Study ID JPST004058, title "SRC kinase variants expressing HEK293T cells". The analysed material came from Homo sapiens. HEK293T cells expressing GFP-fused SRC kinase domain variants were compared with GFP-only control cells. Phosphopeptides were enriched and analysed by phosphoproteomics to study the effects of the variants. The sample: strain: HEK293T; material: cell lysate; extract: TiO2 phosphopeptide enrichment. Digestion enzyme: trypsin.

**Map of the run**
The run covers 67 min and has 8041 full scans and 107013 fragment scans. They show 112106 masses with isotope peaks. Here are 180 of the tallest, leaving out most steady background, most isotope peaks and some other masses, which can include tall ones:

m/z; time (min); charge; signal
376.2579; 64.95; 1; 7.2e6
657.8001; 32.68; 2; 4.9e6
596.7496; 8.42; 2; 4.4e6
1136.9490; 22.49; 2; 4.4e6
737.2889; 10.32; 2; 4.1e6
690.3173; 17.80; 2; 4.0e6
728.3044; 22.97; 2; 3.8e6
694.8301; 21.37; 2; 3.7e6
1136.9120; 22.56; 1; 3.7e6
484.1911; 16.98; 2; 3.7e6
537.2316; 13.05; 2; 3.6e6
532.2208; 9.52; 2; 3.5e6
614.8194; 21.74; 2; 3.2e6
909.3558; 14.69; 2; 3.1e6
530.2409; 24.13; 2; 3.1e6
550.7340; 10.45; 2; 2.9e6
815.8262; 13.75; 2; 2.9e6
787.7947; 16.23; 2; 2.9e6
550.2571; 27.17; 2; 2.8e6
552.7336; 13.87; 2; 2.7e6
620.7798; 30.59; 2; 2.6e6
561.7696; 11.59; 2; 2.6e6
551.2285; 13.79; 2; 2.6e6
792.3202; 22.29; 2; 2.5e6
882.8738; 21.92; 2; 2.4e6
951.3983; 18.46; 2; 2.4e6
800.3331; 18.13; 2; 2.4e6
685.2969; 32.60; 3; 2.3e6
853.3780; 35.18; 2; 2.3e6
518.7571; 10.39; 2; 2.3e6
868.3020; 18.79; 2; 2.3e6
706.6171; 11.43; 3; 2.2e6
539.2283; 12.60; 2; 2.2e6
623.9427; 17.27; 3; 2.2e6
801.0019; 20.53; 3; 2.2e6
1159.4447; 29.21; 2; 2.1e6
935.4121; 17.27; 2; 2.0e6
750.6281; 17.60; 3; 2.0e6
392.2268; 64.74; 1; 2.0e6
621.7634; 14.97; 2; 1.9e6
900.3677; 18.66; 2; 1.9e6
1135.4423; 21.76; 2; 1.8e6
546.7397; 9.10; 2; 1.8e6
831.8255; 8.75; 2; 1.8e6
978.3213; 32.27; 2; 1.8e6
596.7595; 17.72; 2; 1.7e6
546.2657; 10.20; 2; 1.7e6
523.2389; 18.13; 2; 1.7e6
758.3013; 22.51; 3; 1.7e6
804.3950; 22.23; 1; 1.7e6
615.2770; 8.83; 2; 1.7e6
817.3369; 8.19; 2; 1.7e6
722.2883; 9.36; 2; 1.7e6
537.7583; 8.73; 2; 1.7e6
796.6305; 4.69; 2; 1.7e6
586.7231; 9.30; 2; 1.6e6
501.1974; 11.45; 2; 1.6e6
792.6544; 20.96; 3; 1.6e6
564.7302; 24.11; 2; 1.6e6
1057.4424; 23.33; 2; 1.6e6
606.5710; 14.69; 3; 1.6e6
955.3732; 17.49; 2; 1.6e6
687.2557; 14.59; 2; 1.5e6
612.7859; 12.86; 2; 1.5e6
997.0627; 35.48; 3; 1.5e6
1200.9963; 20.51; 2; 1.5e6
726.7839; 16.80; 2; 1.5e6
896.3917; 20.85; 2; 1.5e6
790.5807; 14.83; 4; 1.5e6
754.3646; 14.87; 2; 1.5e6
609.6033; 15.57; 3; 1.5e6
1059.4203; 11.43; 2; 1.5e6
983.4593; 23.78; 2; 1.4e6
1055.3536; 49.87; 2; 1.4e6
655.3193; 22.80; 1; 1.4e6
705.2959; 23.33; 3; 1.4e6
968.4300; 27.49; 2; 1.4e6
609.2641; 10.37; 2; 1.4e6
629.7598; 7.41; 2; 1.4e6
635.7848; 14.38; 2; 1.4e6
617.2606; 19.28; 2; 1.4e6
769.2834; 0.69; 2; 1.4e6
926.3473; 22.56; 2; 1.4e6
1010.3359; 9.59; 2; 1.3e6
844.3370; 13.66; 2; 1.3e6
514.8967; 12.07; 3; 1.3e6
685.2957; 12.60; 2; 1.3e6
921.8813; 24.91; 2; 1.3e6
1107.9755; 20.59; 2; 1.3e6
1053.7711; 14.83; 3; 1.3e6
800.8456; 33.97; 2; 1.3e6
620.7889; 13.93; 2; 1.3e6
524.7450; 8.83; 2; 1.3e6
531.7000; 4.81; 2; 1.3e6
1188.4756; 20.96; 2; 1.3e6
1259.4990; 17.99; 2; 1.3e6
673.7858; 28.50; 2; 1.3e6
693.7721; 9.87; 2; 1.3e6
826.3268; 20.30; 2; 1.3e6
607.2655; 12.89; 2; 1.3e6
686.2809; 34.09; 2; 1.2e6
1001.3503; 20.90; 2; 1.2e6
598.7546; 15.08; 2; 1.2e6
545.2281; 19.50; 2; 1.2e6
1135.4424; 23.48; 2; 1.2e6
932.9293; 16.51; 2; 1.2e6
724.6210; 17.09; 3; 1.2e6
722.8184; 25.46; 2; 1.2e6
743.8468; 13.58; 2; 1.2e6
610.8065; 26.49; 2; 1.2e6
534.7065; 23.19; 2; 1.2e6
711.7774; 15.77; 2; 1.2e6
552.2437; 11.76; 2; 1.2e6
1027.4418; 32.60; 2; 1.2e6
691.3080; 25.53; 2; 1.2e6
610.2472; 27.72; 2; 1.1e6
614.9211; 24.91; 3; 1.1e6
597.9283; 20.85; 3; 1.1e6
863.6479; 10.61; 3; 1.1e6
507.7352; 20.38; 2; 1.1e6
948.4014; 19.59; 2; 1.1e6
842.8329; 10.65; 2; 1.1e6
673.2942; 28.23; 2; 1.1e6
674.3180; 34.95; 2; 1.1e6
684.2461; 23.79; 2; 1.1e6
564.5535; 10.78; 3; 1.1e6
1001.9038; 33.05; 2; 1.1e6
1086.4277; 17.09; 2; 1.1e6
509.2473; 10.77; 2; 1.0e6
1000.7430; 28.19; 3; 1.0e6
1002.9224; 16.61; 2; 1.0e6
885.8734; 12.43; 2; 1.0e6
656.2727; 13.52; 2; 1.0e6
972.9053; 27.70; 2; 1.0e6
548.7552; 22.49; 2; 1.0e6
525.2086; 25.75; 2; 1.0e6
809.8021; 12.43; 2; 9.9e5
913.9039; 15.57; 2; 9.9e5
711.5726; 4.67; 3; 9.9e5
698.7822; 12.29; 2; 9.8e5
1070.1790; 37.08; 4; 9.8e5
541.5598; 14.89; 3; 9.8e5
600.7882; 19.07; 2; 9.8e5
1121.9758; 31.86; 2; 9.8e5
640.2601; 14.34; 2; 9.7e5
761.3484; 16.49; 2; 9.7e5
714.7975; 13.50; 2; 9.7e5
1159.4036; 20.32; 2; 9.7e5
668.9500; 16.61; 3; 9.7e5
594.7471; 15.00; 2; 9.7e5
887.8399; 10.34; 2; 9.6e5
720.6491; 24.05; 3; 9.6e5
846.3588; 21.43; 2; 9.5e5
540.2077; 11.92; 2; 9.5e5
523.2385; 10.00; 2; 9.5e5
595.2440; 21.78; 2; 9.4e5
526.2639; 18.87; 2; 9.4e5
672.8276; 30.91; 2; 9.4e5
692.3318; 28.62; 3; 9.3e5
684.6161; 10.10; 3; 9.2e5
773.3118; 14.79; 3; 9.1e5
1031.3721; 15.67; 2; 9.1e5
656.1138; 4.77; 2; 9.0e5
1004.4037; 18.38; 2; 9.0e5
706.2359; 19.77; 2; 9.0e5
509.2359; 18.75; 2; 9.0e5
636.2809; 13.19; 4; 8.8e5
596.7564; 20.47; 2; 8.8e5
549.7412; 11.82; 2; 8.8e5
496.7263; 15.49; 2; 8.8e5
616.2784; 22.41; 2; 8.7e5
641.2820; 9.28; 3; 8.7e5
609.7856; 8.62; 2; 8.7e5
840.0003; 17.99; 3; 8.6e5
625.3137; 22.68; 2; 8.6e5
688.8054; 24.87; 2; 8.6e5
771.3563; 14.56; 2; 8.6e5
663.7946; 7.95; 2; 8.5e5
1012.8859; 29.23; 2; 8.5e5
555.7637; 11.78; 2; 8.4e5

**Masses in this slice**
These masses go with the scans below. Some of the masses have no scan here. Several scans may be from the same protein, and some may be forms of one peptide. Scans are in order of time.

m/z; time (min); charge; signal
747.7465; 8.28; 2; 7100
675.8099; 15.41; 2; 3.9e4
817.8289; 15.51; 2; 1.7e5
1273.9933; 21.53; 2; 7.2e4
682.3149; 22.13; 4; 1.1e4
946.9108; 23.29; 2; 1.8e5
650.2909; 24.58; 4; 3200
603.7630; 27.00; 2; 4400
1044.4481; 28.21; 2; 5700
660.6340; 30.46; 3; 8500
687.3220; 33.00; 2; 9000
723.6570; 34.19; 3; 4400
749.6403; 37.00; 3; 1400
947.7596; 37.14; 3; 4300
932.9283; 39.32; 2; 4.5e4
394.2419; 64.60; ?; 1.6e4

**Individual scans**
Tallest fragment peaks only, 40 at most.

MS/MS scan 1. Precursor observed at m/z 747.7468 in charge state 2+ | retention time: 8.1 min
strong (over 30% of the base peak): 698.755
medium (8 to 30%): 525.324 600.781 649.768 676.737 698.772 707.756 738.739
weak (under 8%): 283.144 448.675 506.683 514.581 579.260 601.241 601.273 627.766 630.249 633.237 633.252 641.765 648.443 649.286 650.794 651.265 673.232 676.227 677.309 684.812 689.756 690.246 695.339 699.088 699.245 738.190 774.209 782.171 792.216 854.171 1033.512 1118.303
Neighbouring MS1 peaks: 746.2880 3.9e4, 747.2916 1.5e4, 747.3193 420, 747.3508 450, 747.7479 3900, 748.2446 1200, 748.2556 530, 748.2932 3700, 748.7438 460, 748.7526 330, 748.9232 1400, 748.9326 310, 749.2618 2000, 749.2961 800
Proposed peptides:
1) HDS[Phospho]S[Phospho]DTS[Phospho]PPRR | 15%
2) HDSS[Phospho]DT[Phospho]S[Phospho]PPRR | 10%
Localization is not certain.
Matched peaks (best match): {"y4": 525.324, "parent-H3PO4²⁺": 698.755, "parent-H2O²⁺": 738.739}

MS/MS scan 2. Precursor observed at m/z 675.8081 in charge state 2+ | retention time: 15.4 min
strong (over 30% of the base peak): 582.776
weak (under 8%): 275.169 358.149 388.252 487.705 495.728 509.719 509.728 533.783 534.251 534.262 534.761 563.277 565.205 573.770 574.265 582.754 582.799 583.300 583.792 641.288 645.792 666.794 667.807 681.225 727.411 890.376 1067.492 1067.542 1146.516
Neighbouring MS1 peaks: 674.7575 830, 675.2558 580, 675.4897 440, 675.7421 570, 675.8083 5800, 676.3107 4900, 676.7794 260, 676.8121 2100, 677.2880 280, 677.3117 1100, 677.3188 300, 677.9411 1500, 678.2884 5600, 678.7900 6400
Proposed peptides:
1) ADPPY[Phospho]THTIQK | 98%
Matched peaks: {"y2": 275.169, "y3": 388.252, "y8²⁺": 534.251, "y9-H2O²⁺": 573.770, "y9-NH3²⁺": 574.265, "y9²⁺": 582.776, "parent-H2O²⁺": 666.794, "y6": 727.411, "y8": 1067.492}

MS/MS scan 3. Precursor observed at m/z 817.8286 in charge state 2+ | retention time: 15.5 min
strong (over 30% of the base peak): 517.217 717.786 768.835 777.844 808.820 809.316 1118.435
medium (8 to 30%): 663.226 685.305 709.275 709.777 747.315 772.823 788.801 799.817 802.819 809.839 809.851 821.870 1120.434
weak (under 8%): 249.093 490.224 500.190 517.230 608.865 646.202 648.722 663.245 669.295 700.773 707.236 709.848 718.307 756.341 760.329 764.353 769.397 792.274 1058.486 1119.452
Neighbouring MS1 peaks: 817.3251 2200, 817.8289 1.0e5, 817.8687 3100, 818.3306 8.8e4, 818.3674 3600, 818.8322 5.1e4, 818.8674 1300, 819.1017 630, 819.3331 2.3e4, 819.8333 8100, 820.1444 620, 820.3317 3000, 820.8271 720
Proposed peptides:
1) AEC[Carbamidomethyl]RPAASENY[Phospho]MR | 99%
Matched peaks: {"b4-NH3": 500.190, "b4": 517.217, "y4-NH3": 646.202, "y4": 663.226, "b6": 685.305, "y11-NH3²⁺": 709.275, "y11²⁺": 717.786, "b7": 756.341, "parent-H3PO4²⁺": 768.835, "y5": 792.274, "parent-H2O²⁺": 808.820, "parent-NH3²⁺": 809.316, "y9": 1118.435}

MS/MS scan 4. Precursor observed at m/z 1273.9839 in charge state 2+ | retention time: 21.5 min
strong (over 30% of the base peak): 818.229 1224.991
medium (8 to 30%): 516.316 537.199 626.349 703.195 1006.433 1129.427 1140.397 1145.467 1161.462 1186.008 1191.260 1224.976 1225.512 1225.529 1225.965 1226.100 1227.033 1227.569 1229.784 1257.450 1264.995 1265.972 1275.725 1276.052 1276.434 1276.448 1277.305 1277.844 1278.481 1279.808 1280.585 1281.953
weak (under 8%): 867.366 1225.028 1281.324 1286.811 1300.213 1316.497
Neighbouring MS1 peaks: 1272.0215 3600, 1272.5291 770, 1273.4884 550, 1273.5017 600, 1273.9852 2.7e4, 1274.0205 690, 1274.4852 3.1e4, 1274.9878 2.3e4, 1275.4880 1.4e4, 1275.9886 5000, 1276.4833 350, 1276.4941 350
Proposed peptides:
1) Y[Phospho]QEDSDPERS[Phospho]DYEEQQLQK | 20%
2) Y[Phospho]QEDSDPERSDY[Phospho]EEQQLQK | 15%
3) YQEDS[Phospho]DPERSDY[Phospho]EEQQLQK | 10%
4) YQEDS[Phospho]DPERS[Phospho]DYEEQQLQK | 10%
Localization is not certain.
Matched peaks (best match): {"y4": 516.316, "b5": 703.195, "b6": 818.229, "parent-H3PO4²⁺": 1224.991, "parent-H2O²⁺": 1264.995}

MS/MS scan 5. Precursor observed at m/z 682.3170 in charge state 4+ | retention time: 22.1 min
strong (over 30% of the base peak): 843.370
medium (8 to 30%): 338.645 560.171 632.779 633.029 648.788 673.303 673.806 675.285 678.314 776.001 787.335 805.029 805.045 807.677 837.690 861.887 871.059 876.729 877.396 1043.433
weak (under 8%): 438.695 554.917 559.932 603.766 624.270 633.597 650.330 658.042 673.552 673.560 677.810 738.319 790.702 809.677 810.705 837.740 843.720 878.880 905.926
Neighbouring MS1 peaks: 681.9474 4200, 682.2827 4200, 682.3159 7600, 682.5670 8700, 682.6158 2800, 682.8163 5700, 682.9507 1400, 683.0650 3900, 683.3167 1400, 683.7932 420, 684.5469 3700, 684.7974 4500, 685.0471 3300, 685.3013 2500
Proposed peptides:
1) VVTTNY[Phospho]KPVANHQYNIEY[Phospho]ERK | 45%
2) VVTTNYKPVANHQY[Phospho]NIEY[Phospho]ERK | 30%
Localization is not certain.
Matched peaks (best match): {"int TTNY[Phospho]": 560.171, "y19⁴⁺": 632.779, "y19⁴⁺+i": 633.029, "y4": 675.285, "parent-H2O⁴⁺": 677.810, "y17³⁺": 776.001, "y11²⁺": 787.335, "y18³⁺": 809.677, "y19³⁺": 843.370}

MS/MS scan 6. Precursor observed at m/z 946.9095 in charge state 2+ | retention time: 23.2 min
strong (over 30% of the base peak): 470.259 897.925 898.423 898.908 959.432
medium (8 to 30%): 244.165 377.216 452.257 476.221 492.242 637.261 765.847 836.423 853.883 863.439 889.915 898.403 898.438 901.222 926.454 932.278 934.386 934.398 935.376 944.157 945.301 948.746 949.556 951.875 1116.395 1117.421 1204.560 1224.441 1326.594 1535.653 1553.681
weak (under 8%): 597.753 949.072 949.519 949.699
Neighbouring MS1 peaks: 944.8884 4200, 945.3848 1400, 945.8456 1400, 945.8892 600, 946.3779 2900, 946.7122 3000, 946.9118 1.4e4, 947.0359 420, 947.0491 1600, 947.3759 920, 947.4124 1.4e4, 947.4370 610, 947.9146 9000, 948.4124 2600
Proposed peptides:
1) T[Phospho]SSAFVGKTPEAS[Phospho]PEPK | 60%
2) TS[Phospho]SAFVGKTPEAS[Phospho]PEPK | 10%
3) TSS[Phospho]AFVGKTPEAS[Phospho]PEPK | 10%
4) TSSAFVGKT[Phospho]PEAS[Phospho]PEPK | 10%
Localization is not certain.
Matched peaks (best match): {"y2": 244.165, "y4-H2O": 452.257, "y4": 470.259, "b5-H3PO4": 476.221, "y5": 637.261, "y8-H3PO4": 836.423, "parent-H3PO4²⁺": 897.925, "parent-H3PO4²⁺+i": 898.423, "y8": 934.386, "b9": 959.432}

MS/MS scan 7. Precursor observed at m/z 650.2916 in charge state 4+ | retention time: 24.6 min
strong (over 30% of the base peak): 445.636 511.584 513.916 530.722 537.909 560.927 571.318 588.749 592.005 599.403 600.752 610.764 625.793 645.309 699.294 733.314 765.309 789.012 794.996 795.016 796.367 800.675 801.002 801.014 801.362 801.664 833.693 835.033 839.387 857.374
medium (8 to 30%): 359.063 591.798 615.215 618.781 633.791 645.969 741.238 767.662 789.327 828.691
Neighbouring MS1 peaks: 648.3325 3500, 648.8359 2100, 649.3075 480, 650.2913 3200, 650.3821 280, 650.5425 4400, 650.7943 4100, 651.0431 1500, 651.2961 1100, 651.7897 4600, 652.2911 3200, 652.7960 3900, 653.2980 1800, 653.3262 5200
Proposed peptides:
1) VVTTNY[Phospho]KPVANHQYNIEY[Phospho]ER | 40%
2) VVTTNYKPVANHQY[Phospho]NIEY[Phospho]ER | 40%
3) VVTTNY[Phospho]KPVANHQY[Phospho]NIEYER | 10%
Localization is not certain.
Matched peaks (best match): {"b13³⁺": 511.584, "y8-H2O²⁺": 588.749, "parent-H3PO4⁴⁺": 625.793, "y16³⁺": 733.314, "y5": 789.327, "y18³⁺": 800.675, "y18³⁺+i": 801.014, "y19³⁺": 833.693, "b14-H2O²⁺": 839.387}

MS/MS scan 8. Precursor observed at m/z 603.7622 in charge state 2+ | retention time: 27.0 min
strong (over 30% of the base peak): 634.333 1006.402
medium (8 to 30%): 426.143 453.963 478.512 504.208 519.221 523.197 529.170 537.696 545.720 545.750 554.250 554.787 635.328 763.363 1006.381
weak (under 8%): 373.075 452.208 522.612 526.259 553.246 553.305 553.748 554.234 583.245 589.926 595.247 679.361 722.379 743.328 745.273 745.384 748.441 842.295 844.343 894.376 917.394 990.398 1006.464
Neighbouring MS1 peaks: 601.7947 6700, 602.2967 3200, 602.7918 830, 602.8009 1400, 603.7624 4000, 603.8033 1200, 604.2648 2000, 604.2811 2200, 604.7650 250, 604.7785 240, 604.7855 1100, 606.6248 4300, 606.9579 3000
Proposed peptides:
1) TVY[Phospho]EGPFASR | 90%
Matched peaks: {"b3-H2O": 426.143, "int VY[Phospho]EG": 529.170, "y9²⁺": 553.246, "y9²⁺+i": 553.748, "y9²⁺+2i": 554.250, "parent-NH3²⁺": 595.247, "y6": 634.333, "y7": 763.363, "y8": 1006.402}

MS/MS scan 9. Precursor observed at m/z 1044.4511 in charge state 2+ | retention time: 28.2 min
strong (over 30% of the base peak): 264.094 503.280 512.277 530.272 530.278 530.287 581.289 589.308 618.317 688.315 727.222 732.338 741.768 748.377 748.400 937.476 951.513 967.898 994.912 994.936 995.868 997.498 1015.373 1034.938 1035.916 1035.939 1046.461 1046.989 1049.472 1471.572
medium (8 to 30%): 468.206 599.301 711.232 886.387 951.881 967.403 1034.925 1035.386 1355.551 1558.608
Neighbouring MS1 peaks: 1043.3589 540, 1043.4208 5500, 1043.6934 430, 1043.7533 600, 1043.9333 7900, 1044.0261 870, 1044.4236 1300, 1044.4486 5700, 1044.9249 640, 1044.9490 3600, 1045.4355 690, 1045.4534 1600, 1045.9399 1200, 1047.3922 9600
Proposed peptides:
1) VDTTLSDSY[Phospho]NYSGTENLK selected as M+1 | 35%
2) VDTTLSDSYNY[Phospho]SGTENLK selected as M+1 | 20%
Localization is not certain.
Matched peaks (best match): {"y4": 503.280, "b5-H2O": 512.277, "b5": 530.278, "b6-H2O": 599.301, "b7": 732.338, "y7": 748.377, "y15²⁺": 886.387, "parent-H2O²⁺": 1034.938, "y11": 1355.551}

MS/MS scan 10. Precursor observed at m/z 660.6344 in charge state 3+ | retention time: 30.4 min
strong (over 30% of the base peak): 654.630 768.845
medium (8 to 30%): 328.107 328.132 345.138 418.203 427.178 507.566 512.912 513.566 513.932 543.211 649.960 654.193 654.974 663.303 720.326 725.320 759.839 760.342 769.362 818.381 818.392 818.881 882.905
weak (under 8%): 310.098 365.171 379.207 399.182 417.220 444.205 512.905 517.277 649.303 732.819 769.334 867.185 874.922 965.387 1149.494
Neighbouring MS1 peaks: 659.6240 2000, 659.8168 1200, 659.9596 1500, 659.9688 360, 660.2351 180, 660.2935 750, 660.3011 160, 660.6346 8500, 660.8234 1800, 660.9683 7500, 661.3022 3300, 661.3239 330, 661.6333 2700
Proposed peptides:
1) QSEVPDSVY[Phospho]QHLVQDR | 90%
Matched peaks: {"b3": 345.138, "int QHL": 379.207, "y3": 418.203, "b4-NH3": 427.178, "b4": 444.205, "y4": 517.277, "parent-H2O³⁺": 654.630, "y11²⁺": 720.326, "b7-H2O": 725.320, "y12-H2O²⁺": 759.839, "y12-NH3²⁺": 760.342, "y12²⁺": 768.845, "y13²⁺": 818.381, "y13²⁺+i": 818.881, "y14²⁺": 882.905}

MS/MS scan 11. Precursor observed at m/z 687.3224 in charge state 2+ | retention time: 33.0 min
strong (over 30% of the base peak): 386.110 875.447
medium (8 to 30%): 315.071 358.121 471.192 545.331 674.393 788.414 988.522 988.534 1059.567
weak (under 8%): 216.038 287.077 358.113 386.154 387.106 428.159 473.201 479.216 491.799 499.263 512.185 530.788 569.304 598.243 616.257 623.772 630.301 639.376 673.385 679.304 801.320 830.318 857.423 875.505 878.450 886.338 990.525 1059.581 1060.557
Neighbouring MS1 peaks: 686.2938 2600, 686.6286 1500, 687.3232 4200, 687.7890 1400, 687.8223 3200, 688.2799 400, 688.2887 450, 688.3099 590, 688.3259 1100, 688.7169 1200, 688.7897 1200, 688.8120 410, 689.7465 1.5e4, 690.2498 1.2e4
Proposed peptides:
1) Y[Phospho]AALSDQGLDIK | 99%
Matched peaks: {"a1": 216.038, "a2": 287.077, "b2": 315.071, "a3": 358.113, "b3": 386.110, "y5": 545.331, "y6": 673.385, "y7": 788.414, "y8-H2O": 857.423, "y8": 875.447, "b8": 886.338, "y9": 988.534, "y10": 1059.567}

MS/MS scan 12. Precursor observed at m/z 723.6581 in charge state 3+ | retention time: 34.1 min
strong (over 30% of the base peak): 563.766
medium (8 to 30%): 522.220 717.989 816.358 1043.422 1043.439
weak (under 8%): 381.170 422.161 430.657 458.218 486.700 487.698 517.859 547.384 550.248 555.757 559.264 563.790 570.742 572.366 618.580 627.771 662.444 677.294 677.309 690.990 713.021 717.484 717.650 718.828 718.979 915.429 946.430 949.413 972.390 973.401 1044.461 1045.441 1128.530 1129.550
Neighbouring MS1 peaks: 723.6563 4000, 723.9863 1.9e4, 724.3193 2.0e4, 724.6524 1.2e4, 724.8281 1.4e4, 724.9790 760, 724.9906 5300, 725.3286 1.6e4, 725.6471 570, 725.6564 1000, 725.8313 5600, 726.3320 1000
Proposed peptides:
1) ARHDS[Phospho]PDLAPNVTY[Phospho]SLPR | 80%
2) ARHDS[Phospho]PDLAPNVTYS[Phospho]LPR | 5%
Localization is not certain.
Matched peaks (best match): {"b7-H3PO4²⁺": 381.170, "y7²⁺": 458.218, "b8²⁺": 486.700, "b9²⁺": 522.220, "y9²⁺": 563.766, "b10²⁺": 570.742, "b11²⁺": 627.771, "b12²⁺": 677.294, "parent-H3PO4³⁺": 690.990, "parent-H2O³⁺": 717.650, "parent-NH3³⁺": 717.989, "b13-H2O²⁺": 718.828, "y6": 816.358, "y7": 915.429, "b16²⁺": 949.413, "b8": 972.390, "b8+i": 973.401, "b9": 1043.422}

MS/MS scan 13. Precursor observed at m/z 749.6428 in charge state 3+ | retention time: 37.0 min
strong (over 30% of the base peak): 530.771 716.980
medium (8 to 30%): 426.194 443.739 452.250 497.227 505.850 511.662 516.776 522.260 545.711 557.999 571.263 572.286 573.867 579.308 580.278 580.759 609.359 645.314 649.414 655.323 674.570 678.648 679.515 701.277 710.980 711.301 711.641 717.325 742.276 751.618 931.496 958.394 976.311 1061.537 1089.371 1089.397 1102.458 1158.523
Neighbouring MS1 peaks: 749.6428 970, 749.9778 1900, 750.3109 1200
Proposed peptides:
1) QLHLEGAS[Phospho]LELSDDDTES[Phospho]K | 30%
2) QLHLEGAS[Phospho]LELS[Phospho]DDDTESK | 15%
3) QLHLEGAS[Phospho]LELSDDDT[Phospho]ESK | 15%
Localization is not certain.
Matched peaks (best match): {"b10-H3PO4²⁺": 530.771, "parent-H3PO4³⁺": 716.980, "b9-H3PO4": 931.496, "b17-H2O²⁺": 958.394, "y8": 976.311, "y9": 1089.397, "b10": 1158.523}

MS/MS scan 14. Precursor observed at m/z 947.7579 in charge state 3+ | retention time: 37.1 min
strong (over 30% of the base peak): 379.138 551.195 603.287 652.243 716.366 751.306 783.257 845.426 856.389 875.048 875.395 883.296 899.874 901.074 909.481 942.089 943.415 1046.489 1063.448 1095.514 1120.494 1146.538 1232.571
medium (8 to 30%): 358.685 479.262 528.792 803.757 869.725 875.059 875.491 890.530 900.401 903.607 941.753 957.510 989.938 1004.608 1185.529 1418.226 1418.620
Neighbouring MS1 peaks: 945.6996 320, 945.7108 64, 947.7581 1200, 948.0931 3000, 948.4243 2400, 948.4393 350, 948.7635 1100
Proposed peptides:
1) FAC[Carbamidomethyl]N[Deamidated]GTVIEHPEY[Phospho]GEVIQLQGDQR | 65%
Matched peaks: {"y6²⁺": 358.685, "b3": 379.138, "y8²⁺": 479.262, "y9²⁺": 528.792, "b5": 551.195, "y5": 603.287, "b6": 652.243, "y6": 716.366, "b7": 751.306, "y14²⁺": 856.389, "y22³⁺": 875.048, "parent-H2O³⁺": 941.753, "parent-NH3³⁺": 942.089, "y8": 957.510, "b18²⁺": 1063.448, "y18²⁺": 1095.514}

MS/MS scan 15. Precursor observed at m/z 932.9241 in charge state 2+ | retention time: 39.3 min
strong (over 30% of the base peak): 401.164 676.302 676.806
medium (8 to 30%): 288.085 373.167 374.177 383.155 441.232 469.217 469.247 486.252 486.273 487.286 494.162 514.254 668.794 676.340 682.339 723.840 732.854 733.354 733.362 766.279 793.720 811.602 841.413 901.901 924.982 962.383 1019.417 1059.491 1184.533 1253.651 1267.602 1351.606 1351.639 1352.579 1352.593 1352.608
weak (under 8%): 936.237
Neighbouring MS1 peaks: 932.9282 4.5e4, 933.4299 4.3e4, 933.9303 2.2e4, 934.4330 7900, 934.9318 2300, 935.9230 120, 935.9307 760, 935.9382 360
Proposed peptides:
1) GDDLLPAGTEDY[Phospho]IHIR | 80%
2) GDDLLPAGT[Phospho]EDYIHIR | 10%
Localization is not certain.
Matched peaks (best match): {"b3": 288.085, "b4-H2O": 383.155, "b4": 401.164, "b5": 514.254, "y11²⁺": 676.302, "y11²⁺+i": 676.806, "b7": 682.339, "y12-H2O²⁺": 723.840, "y12²⁺": 732.854, "y11": 1351.606}

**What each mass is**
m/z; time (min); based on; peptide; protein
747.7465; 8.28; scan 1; HDS[Phospho]S[Phospho]DTS[Phospho]PPRR (only a guess); BUD13, if the peptide is right
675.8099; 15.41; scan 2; ADPPY[Phospho]THTIQK; EPS8
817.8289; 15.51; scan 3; AEC[Carbamidomethyl]RPAASENY[Phospho]MR; GTF2F2
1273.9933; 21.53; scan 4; Y[Phospho]QEDSDPERS[Phospho]DYEEQQLQK (only a guess); ALKBH5, if the peptide is right
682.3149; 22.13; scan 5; VVTTNY[Phospho]KPVANHQYNIEY[Phospho]ERK (only a guess); GTF2F2, if the peptide is right
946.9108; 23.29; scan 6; T[Phospho]SSAFVGKTPEAS[Phospho]PEPK (site uncertain); PSMD1
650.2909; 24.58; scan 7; VVTTNY[Phospho]KPVANHQYNIEY[Phospho]ER (site uncertain); GTF2F2
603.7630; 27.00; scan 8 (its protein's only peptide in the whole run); TVY[Phospho]EGPFASR; CHUK (rests on one peptide)
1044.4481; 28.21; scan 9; VDTTLSDSY[Phospho]NYSGTENLK selected as M+1 (only a guess); ZFYVE16, if the peptide is right
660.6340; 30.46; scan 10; QSEVPDSVY[Phospho]QHLVQDR; RERE
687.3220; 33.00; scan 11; Y[Phospho]AALSDQGLDIK; PALLD
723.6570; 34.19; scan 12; ARHDS[Phospho]PDLAPNVTY[Phospho]SLPR (site uncertain); BUD13
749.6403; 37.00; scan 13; QLHLEGAS[Phospho]LELSDDDTES[Phospho]K (only a guess); MYH10, if the peptide is right
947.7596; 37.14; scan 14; FAC[Carbamidomethyl]N[Deamidated]GTVIEHPEY[Phospho]GEVIQLQGDQR (uncertain); EIF1B (or a close relative), if the peptide is right
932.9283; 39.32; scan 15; GDDLLPAGTEDY[Phospho]IHIR (site uncertain); EIF1B (or a close relative)
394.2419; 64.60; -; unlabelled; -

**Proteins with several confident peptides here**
- Scans 3 and 7: 2 peptides of General transcription factor IIF subunit 2 (GTF2F2, P13984). These scans cover residues 114-126 and 148-167 of its 249 residues. Scan 5 may belong here too.